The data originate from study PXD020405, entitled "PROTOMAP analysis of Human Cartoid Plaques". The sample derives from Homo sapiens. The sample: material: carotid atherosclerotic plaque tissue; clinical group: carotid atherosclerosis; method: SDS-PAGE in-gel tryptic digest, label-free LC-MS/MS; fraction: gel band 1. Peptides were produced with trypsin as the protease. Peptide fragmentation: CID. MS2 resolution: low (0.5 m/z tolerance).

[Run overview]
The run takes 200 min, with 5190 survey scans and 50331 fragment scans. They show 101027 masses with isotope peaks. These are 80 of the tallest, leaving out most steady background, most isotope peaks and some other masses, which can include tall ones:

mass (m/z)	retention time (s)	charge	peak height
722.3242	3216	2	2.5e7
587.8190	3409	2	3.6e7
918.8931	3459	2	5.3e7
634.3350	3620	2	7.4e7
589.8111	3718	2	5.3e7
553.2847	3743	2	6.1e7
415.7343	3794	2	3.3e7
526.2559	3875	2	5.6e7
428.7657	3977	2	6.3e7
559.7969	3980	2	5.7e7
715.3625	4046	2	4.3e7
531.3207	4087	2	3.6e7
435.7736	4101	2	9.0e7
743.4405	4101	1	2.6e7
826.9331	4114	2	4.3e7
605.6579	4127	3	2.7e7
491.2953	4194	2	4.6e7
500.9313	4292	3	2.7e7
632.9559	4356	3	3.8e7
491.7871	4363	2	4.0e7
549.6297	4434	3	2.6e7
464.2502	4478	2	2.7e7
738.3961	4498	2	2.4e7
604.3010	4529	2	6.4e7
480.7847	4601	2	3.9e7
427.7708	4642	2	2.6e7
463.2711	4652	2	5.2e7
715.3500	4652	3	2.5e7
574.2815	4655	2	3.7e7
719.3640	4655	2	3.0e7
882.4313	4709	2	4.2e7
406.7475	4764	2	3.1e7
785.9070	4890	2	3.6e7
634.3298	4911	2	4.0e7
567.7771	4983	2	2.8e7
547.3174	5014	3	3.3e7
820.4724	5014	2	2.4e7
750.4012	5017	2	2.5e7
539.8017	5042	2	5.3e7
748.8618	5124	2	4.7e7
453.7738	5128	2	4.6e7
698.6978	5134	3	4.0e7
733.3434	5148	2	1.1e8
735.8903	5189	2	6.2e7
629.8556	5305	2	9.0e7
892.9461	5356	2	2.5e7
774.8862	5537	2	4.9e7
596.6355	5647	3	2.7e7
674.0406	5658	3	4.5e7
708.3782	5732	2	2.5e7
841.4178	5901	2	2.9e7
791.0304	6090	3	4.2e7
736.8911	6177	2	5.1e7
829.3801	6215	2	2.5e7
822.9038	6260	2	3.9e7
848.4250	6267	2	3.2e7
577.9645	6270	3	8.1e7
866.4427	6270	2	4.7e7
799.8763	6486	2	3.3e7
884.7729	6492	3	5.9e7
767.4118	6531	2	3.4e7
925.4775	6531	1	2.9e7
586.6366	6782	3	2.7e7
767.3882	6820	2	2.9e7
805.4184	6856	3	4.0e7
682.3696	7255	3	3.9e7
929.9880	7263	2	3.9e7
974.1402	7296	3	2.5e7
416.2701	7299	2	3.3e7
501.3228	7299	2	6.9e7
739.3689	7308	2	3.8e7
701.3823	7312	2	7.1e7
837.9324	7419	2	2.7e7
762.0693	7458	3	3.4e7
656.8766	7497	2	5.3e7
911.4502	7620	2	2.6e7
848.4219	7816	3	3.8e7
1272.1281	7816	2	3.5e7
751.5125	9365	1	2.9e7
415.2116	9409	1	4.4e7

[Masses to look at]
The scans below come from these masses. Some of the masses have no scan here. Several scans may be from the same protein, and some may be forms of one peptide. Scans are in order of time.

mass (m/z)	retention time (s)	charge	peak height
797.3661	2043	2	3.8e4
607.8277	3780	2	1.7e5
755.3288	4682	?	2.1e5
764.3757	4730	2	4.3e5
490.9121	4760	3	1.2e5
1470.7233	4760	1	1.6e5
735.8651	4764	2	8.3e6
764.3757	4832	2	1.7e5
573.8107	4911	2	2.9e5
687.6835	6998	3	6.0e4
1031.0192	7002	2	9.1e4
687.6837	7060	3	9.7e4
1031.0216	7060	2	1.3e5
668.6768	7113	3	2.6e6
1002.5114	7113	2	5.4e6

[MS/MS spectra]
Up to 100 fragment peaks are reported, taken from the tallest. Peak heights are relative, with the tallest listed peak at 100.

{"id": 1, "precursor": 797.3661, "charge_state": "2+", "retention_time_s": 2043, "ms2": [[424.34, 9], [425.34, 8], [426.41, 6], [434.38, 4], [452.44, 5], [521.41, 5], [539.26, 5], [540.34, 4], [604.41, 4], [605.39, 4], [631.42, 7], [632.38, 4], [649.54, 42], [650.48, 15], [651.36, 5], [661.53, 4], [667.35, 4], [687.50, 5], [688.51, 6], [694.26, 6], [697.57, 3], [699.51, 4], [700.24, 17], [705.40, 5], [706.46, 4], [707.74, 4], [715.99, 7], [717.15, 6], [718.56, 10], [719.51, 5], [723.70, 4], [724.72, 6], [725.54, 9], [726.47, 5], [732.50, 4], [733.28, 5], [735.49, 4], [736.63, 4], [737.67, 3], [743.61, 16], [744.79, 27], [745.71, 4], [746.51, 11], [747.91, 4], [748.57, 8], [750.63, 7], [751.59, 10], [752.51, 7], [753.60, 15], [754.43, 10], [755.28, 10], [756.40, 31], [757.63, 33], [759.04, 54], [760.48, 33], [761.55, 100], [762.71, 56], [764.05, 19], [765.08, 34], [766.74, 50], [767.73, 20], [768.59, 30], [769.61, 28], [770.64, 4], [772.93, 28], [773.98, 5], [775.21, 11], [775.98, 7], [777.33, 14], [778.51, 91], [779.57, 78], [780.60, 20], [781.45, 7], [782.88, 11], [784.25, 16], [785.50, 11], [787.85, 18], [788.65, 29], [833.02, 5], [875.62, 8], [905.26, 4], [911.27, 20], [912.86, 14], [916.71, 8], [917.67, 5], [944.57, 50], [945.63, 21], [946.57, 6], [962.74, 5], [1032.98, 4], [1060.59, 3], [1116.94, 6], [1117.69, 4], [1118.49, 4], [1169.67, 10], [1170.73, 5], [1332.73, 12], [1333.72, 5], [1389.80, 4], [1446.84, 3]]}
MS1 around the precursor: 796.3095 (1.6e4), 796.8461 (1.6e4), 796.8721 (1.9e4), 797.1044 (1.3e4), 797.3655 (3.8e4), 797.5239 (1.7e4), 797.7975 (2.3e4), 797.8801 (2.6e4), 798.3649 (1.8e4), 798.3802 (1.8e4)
Assignments:
424.34,y4
649.54,y6
650.48,y6 isotope
700.24,b6-H2O
718.56,b6
719.51,b6 isotope
746.51,y13²⁺
778.51,y7
787.85,precursor-H2O²⁺
875.62,y8
944.57,b8
945.63,b8 isotope
1169.67,b10
1170.73,b10 isotope
1332.73,b11
1333.72,b11 isotope
1389.80,b12
1446.84,b13
Match: TRVC(+57.02)NSPEPQYGGK with an M+1 precursor (likely); or TRVC(+57.02)N(+0.98)SPEPQYGGK (long shot)
Source protein: Thrombospondin-2 (THBS2, P35442)

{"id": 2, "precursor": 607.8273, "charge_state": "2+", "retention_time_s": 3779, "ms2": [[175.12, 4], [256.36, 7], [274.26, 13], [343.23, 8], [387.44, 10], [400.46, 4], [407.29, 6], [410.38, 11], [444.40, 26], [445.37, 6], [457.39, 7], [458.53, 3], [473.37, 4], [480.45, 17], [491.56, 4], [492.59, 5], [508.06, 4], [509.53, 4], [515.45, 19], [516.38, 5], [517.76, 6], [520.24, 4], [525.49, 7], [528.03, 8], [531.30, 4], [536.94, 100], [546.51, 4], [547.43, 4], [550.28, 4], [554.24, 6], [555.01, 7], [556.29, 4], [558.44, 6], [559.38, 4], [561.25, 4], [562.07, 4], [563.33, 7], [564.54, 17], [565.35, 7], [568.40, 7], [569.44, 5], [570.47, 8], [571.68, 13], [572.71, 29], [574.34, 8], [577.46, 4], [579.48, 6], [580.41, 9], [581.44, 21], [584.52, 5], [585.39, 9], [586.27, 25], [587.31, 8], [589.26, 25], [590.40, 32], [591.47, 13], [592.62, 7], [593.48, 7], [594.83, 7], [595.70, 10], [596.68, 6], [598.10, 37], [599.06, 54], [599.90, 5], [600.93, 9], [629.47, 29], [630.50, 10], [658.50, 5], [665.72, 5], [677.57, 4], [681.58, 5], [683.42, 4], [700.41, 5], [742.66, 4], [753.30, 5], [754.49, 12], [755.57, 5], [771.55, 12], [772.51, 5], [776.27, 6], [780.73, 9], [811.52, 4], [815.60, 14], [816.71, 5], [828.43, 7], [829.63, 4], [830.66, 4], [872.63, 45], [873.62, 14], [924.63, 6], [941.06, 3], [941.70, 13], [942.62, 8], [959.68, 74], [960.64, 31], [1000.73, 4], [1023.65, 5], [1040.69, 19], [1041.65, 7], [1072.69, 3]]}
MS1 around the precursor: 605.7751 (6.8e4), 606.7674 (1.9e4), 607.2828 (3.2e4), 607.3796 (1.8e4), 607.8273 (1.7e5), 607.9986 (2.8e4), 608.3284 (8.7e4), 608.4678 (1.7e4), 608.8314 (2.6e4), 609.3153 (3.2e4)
Assignments:
274.26,y2
387.44,y3
400.46,b5
444.40,y4
445.37,y4 isotope
480.45,y9²⁺
515.45,y5
516.38,y5 isotope
536.94,y10²⁺
558.44,a6
568.40,b6-H2O
572.71,y11²⁺
599.06,precursor-H2O²⁺
629.47,y6
630.50,y6 isotope
683.42,b7-NH3
700.41,b7
754.49,b8-NH3
755.57,b8-NH3 isotope
771.55,b8
772.51,b8 isotope
811.52,b9-NH3
815.60,y7
816.71,y7 isotope
828.43,b9
829.63,b9 isotope
872.63,y8
873.62,y8 isotope
924.63,b10-NH3
941.70,b10
959.68,y9
960.64,y9 isotope
1023.65,b11-NH3
1040.69,b11
1041.65,b11 isotope
1072.69,y10
Match: AAISGE(+57.02)NAGLVR (very likely)
Source protein: Inter-alpha-trypsin inhibitor heavy chain H1 (ITIH1, P19827)

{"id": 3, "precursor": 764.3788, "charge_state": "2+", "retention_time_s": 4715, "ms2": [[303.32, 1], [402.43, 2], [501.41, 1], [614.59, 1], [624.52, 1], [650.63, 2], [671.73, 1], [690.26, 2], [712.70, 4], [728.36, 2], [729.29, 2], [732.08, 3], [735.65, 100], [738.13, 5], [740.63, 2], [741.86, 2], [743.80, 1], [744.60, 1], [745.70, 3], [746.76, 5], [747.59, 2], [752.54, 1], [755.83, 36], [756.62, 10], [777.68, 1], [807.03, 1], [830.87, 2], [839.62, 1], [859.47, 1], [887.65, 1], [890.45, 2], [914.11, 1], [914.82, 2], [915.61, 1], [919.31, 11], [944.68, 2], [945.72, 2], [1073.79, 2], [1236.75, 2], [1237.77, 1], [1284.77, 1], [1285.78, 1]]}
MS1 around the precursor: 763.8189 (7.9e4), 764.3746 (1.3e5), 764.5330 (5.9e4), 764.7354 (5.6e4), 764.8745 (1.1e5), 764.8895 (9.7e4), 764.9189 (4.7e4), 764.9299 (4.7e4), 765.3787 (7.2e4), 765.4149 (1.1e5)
Assignments:
303.32,y3
402.43,y4
501.41,y5
755.83,precursor-H2O²⁺
944.68,y9
945.72,y9 isotope
1236.75,y11
1237.77,y11 isotope
Match: QYYEGSE(+57.02)IVVAGR (toss-up); or QYYE(+57.02)GSEIVVAGR (long shot); or (+57.02)-QYYEGSEIVVAGR (long shot)
Source protein: Inter-alpha-trypsin inhibitor heavy chain H1 (ITIH1, P19827), if the peptide is right

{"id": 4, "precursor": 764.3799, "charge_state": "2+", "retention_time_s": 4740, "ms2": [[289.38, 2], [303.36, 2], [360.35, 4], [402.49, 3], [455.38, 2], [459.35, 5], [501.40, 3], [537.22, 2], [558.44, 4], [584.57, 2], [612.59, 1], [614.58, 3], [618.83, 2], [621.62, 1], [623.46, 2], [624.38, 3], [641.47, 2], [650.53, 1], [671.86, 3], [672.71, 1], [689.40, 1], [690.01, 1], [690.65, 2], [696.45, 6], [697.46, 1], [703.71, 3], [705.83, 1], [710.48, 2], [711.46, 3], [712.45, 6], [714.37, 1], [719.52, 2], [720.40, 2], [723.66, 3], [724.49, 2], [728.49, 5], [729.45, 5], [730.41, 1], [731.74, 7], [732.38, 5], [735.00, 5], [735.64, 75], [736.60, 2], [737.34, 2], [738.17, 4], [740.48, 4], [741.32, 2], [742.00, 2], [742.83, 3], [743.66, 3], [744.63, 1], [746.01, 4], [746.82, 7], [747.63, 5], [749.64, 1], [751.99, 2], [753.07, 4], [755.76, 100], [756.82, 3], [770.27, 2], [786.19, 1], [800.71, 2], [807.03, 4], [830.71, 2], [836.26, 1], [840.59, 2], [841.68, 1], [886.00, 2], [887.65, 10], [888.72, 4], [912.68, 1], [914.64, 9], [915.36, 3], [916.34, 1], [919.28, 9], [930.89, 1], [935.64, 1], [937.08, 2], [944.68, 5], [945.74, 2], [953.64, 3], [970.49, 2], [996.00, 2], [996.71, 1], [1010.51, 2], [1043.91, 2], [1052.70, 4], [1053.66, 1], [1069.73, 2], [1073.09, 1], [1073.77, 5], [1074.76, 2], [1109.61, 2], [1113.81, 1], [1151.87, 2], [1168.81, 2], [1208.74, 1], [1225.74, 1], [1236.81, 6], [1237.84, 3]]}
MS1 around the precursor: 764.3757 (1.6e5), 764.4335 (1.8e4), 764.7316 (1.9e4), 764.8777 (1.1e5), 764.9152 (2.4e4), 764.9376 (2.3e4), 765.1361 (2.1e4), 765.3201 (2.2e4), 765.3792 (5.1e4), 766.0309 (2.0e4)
Assignments: none
Match: no reliable match

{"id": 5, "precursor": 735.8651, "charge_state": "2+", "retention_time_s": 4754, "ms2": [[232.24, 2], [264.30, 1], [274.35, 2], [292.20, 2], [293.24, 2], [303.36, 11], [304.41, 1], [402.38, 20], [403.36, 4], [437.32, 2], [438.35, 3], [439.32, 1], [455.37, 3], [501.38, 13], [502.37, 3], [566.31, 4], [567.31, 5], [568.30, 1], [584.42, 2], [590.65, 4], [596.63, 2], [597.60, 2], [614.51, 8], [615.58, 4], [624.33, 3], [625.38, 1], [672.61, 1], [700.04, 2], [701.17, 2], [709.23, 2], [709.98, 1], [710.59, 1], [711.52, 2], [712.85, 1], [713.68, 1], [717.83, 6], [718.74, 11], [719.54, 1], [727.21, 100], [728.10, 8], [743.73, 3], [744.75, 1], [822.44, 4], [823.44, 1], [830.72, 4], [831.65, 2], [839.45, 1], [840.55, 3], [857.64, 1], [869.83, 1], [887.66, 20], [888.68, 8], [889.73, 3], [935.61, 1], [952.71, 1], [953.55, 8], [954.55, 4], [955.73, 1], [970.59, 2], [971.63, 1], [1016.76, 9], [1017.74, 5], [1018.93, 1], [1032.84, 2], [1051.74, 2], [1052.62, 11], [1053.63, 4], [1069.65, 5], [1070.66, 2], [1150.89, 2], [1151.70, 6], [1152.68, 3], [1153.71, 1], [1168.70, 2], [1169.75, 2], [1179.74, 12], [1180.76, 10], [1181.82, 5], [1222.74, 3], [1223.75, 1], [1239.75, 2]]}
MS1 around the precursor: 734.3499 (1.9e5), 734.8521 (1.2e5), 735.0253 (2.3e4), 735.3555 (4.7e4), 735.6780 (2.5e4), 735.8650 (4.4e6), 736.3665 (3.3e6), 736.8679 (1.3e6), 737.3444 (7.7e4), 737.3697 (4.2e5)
Assignments:
303.36,y3
402.38,y4
403.36,y4 isotope
437.32,b3-H2O
438.35,b3-NH3
455.37,b3
501.38,y5
502.37,y5 isotope
566.31,b4-H2O
567.31,b4-NH3
568.30,b4-NH3 isotope
590.65,y11²⁺
614.51,y6
615.58,y6 isotope
624.33,b5-NH3
625.38,b5-NH3 isotope
727.21,precursor-H2O²⁺
830.72,y8
831.65,y8 isotope
840.55,b7-NH3
887.66,y9
888.68,y9 isotope
953.55,b8-NH3
954.55,b8-NH3 isotope
1016.76,y10
1017.74,y10 isotope
1052.62,b9-NH3
1053.63,b9-NH3 isotope
1069.65,b9
1070.66,b9 isotope
1151.70,b10-NH3
1152.68,b10-NH3 isotope
1168.70,b10
1169.75,b10 isotope
1179.74,y11
1180.76,y11 isotope
1222.74,b11-NH3
1223.75,b11-NH3 isotope
Match: QYYEGSEIVVAGR (near certain)
Source protein: Inter-alpha-trypsin inhibitor heavy chain H1 (ITIH1, P19827)

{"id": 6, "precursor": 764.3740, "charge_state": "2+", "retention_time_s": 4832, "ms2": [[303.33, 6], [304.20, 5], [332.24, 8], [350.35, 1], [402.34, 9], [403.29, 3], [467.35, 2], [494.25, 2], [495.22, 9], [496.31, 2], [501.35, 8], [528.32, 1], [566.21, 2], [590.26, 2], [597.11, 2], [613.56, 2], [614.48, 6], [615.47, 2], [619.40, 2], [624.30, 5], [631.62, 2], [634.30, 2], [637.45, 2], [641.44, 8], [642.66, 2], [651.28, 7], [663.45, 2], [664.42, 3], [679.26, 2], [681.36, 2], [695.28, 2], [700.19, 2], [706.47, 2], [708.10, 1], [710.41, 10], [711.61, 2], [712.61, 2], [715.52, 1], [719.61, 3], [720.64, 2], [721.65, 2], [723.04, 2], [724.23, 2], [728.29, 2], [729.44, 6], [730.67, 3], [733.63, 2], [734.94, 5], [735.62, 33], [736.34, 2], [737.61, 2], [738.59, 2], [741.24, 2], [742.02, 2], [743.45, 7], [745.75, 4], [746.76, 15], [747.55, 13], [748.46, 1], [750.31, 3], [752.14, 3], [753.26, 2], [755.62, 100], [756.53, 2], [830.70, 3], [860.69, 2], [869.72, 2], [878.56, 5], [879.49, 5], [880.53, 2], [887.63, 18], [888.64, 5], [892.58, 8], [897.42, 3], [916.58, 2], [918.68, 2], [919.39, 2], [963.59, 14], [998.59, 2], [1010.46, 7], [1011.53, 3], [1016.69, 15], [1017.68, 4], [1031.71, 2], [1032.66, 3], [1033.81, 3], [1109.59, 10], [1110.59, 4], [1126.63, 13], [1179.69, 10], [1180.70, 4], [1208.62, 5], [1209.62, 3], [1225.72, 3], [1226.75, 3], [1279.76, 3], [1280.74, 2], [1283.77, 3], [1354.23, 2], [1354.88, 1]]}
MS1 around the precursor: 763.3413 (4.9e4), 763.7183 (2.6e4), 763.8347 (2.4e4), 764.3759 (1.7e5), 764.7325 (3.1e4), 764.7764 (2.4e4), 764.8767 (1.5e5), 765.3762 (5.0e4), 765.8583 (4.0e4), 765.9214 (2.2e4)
Assignments:
303.33,y3
332.24,b2-NH3
402.34,y4
403.29,y4 isotope
495.22,b3-NH3
496.31,b3-NH3 isotope
501.35,y5
614.48,y6
615.47,y6 isotope
624.30,b4-NH3
641.44,b4
681.36,b5-NH3
743.45,y7
755.62,precursor-H2O²⁺
830.70,y8
887.63,y9
888.64,y9 isotope
897.42,b7-NH3
1010.46,b8-NH3
1011.53,b8-NH3 isotope
1016.69,y10
1017.68,y10 isotope
1109.59,b9-NH3
1110.59,b9-NH3 isotope
1126.63,b9
1179.69,y11
1180.70,y11 isotope
1208.62,b10-NH3
1209.62,b10-NH3 isotope
1225.72,b10
1226.75,b10 isotope
1279.76,b11-NH3
1280.74,b11-NH3 isotope
Match: (+57.02)-QYYEGSEIVVAGR (long shot)
Source protein: Inter-alpha-trypsin inhibitor heavy chain H1 (ITIH1, P19827), if the peptide is right

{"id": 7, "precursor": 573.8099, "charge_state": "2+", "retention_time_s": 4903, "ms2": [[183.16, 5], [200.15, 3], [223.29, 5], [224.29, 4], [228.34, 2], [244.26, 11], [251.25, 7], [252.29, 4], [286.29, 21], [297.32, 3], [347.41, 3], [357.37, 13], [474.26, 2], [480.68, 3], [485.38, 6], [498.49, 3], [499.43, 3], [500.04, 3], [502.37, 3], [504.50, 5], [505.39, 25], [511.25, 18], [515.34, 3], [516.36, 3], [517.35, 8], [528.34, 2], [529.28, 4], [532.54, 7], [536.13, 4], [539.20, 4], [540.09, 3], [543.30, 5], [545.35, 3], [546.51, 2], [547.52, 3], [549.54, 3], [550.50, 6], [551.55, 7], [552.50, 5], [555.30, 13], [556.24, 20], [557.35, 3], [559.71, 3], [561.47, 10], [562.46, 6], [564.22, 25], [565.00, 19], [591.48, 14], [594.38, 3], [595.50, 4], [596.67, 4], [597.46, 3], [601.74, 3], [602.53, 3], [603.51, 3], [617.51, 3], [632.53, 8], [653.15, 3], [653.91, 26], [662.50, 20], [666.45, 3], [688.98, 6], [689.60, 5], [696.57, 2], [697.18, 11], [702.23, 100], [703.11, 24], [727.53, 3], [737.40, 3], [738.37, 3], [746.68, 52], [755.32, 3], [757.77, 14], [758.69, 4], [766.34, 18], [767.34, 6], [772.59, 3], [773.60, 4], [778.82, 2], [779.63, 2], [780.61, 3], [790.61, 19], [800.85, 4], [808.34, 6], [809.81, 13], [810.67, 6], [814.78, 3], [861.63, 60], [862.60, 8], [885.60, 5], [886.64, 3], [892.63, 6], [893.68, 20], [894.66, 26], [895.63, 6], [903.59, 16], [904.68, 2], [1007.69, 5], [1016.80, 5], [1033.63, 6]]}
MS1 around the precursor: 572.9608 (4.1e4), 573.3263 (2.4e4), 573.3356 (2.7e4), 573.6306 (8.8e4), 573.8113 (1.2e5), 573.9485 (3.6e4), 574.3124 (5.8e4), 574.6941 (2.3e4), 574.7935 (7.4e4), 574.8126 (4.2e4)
Assignments:
244.26,y2
286.29,b2
357.37,y3 or b3
485.38,b4
504.50,y4
556.24,b5
557.35,b5 isotope
591.48,y5
662.50,y6
790.61,y7
861.63,y8
862.60,y8 isotope
885.60,b8-H2O
903.59,b8
904.68,b8 isotope
1033.63,y9
Match: LD(+57.02)AQASFLPK (very likely)
Source protein: Inter-alpha-trypsin inhibitor heavy chain H1 (ITIH1, P19827)

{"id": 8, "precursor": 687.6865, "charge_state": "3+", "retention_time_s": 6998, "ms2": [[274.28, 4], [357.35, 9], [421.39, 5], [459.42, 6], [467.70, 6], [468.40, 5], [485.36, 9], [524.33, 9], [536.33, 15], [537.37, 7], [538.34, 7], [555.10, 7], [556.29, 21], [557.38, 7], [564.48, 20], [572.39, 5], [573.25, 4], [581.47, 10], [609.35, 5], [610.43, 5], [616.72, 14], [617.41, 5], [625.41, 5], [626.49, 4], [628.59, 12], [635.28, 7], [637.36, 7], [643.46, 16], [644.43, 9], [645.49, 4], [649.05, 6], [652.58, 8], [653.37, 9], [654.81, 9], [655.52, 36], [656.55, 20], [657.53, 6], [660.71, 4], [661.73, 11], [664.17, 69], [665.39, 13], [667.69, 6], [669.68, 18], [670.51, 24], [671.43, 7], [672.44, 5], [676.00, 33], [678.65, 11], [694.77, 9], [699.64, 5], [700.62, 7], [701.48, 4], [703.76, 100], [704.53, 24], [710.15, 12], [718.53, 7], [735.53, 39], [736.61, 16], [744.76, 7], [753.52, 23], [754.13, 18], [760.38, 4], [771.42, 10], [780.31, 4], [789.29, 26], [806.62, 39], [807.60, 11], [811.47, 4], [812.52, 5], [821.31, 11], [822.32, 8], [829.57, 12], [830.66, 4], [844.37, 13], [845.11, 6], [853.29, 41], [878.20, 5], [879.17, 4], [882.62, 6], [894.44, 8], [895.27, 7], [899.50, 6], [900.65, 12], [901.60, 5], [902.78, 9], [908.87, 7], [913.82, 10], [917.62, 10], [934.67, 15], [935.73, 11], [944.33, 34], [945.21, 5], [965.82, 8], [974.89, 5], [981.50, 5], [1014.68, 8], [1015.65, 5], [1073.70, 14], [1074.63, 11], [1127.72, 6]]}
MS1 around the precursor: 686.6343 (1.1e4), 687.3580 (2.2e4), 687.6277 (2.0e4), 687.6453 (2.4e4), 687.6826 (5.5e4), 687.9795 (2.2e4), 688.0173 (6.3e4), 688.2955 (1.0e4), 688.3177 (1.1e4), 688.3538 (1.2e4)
Assignments:
274.28,y2
357.35,b4
421.39,y3
485.36,b5
524.33,y9²⁺
536.33,y4
537.37,y4 isotope
556.29,b6
557.38,b6 isotope
564.48,b11²⁺
581.47,y10²⁺
625.41,b7-H2O
628.59,b12²⁺
643.46,b7
664.17,b13²⁺
710.15,y12²⁺
735.53,y6
736.61,y6 isotope
753.52,y13²⁺
789.29,y14²⁺
806.62,y7
807.60,y7 isotope
811.47,b8-H2O
821.31,b16²⁺
829.57,b8
830.66,b8 isotope
853.29,y15²⁺
900.65,b9
901.60,b9 isotope
902.78,y16²⁺
917.62,y8-NH3
934.67,y8
935.73,y8 isotope
944.33,b18²⁺
1014.68,b10
1015.65,b10 isotope
1127.72,b11
Match: GSLVQASE(+57.02)ANLQAAQDFVR (very likely)
Source protein: Inter-alpha-trypsin inhibitor heavy chain H1 (ITIH1, P19827)

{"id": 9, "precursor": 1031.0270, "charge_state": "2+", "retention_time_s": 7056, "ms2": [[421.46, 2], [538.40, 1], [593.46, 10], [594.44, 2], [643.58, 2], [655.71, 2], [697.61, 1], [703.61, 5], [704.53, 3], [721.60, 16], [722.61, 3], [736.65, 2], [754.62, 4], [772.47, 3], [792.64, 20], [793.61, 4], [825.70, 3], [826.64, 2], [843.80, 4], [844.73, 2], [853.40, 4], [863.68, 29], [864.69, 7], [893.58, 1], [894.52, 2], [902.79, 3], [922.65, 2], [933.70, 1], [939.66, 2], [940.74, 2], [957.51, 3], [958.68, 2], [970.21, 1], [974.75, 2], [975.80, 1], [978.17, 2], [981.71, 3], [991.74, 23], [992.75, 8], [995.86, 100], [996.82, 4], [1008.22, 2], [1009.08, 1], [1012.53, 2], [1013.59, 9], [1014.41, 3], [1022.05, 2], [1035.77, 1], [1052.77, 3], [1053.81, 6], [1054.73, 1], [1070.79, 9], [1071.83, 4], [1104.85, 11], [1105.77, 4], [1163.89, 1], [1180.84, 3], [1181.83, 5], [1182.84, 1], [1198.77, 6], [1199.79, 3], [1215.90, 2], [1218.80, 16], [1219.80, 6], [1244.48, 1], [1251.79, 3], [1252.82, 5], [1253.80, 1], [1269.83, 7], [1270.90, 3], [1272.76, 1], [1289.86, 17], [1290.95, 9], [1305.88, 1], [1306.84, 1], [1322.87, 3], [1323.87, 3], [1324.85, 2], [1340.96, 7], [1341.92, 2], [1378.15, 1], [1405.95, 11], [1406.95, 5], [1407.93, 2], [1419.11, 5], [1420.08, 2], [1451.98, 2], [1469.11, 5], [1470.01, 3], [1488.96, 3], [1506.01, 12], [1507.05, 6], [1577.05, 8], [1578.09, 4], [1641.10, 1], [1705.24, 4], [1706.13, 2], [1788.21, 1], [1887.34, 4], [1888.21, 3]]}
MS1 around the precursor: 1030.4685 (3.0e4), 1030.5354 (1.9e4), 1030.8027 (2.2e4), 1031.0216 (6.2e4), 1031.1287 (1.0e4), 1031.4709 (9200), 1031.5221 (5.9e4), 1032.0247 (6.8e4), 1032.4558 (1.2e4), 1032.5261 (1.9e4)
Assignments:
421.46,y3
593.46,y4
594.44,y4 isotope
703.61,y5-H2O
721.60,y5
722.61,y5 isotope
754.62,b8-H2O
772.47,b8
792.64,y6
793.61,y6 isotope
825.70,b9-H2O
863.68,y7
864.69,y7 isotope
902.79,y16²⁺
940.74,b10-NH3
991.74,y8
992.75,y8 isotope
1052.77,b11-H2O
1053.81,b11-NH3
1054.73,b11-NH3 isotope
1070.79,b11
1071.83,b11 isotope
1104.85,y9
1105.77,y9 isotope
1180.84,b12-H2O
1181.83,b12-NH3
1182.84,b12-NH3 isotope
1198.77,b12
1199.79,b12 isotope
1218.80,y10
1219.80,y10 isotope
1251.79,b13-H2O
1252.82,b13-NH3
1253.80,b13-NH3 isotope
1269.83,b13
1270.90,b13 isotope
1289.86,y11
1290.95,y11 isotope
1322.87,b14-H2O
1323.87,b14-NH3
1324.85,b14-NH3 isotope
1340.96,b14
1341.92,b14 isotope
1488.96,y13-NH3
1506.01,y13
1507.05,y13 isotope
1577.05,y14
1578.09,y14 isotope
Match: GSLVQASEANLQAAQD(+57.02)FVR (very likely)
Source protein: Inter-alpha-trypsin inhibitor heavy chain H1 (ITIH1, P19827)

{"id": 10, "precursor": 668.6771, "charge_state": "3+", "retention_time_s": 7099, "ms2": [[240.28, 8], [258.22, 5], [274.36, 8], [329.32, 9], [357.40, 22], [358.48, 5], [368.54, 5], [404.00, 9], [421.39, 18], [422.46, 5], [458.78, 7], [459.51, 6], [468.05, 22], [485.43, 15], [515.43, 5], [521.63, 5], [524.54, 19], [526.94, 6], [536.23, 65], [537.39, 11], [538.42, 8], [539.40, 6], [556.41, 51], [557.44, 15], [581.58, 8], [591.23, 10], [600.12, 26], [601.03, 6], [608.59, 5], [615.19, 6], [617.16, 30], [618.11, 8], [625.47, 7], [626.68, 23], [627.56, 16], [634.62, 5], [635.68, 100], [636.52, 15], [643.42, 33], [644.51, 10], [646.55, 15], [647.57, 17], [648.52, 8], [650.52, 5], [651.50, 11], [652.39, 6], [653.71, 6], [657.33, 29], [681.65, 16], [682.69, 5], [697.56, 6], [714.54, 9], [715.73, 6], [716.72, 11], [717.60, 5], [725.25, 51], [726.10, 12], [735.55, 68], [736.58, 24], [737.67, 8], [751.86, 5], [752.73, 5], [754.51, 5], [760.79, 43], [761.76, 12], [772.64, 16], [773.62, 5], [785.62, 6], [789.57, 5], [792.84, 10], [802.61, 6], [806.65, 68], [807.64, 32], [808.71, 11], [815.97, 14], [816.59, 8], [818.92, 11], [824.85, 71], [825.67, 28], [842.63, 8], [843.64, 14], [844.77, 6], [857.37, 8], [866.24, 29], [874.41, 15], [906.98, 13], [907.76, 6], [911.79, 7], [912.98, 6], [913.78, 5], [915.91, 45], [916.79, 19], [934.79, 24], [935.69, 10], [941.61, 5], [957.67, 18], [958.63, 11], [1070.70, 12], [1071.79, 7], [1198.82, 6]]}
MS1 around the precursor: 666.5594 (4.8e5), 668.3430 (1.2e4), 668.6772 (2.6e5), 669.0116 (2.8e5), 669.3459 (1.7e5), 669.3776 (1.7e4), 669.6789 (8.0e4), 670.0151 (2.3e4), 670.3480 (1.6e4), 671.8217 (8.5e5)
Against scan 8, this peptide measures about 57.03 Da lighter. Recurring here: scan 8's b7, y2, y3, y6, y7, y8, y9²⁺ and y10²⁺. Shifted by that mass, divided by the ion's charge: that scan's b8 to 772.64, b9 to 843.64, b10 to 957.67, b11 to 1070.70, b12²⁺ to 600.12.
Assignments:
240.28,b3-H2O
258.22,b3
274.36,y2
357.40,b4
358.48,b4 isotope
404.00,y7²⁺
421.39,y3
468.05,y8²⁺
485.43,b5
524.54,y9²⁺
536.23,b11²⁺ or y4
556.41,b6
557.44,b6 isotope
581.58,y10²⁺
600.12,b12²⁺
617.16,y11²⁺
625.47,b7-H2O
635.68,b13²⁺
643.42,b7
644.51,b7 isotope
646.55,y5-H2O
647.57,y5-NH3
648.52,y5-NH3 isotope
681.65,y12²⁺
725.25,y13²⁺
735.55,y6
736.58,y6 isotope
754.51,b8-H2O
760.79,y14²⁺
772.64,b8
773.62,b8 isotope
789.57,y7-NH3
792.84,b16²⁺
806.65,y7
807.64,y7 isotope
824.85,y15²⁺
843.64,b9
844.77,b9 isotope
866.24,b17²⁺
874.41,y16²⁺
915.91,b18²⁺
934.79,y8
935.69,y8 isotope
957.67,b10
958.63,b10 isotope
1070.70,b11
1071.79,b11 isotope
1198.82,b12
Match: GSLVQASEANLQAAQDFVR (near certain)
Source protein: Inter-alpha-trypsin inhibitor heavy chain H1 (ITIH1, P19827)

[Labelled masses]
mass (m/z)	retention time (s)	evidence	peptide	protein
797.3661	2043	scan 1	TRVC(+57.02)NSPEPQYGGK with an M+1 precursor (modification uncertain)	THBS2
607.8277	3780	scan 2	AAISGE(+57.02)NAGLVR	ITIH1
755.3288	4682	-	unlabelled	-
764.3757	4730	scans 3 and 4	QYYEGSE(+57.02)IVVAGR (only a guess)	ITIH1, if the peptide is right
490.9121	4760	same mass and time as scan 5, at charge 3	QYYEGSEIVVAGR	ITIH1
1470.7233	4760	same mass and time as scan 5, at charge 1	QYYEGSEIVVAGR	ITIH1
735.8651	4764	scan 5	QYYEGSEIVVAGR	ITIH1
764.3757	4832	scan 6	(+57.02)-QYYEGSEIVVAGR (only a guess)	ITIH1, if the peptide is right
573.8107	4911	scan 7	LD(+57.02)AQASFLPK	ITIH1
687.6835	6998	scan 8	GSLVQASE(+57.02)ANLQAAQDFVR	ITIH1
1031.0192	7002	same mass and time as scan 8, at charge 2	GSLVQASE(+57.02)ANLQAAQDFVR	ITIH1
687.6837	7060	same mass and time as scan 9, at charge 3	GSLVQASEANLQAAQD(+57.02)FVR	ITIH1
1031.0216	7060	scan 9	GSLVQASEANLQAAQD(+57.02)FVR	ITIH1
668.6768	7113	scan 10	GSLVQASEANLQAAQDFVR	ITIH1
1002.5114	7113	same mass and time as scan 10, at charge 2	GSLVQASEANLQAAQDFVR	ITIH1

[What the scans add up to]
- Scans 2, 5, 7, 8, 9 and 10: 4 peptides of Inter-alpha-trypsin inhibitor heavy chain H1 (ITIH1, P19827). These scans cover residues 126-137, 205-214, 342-360 and 502-514 of its 911 residues. Scans 3 and 6 may belong here too.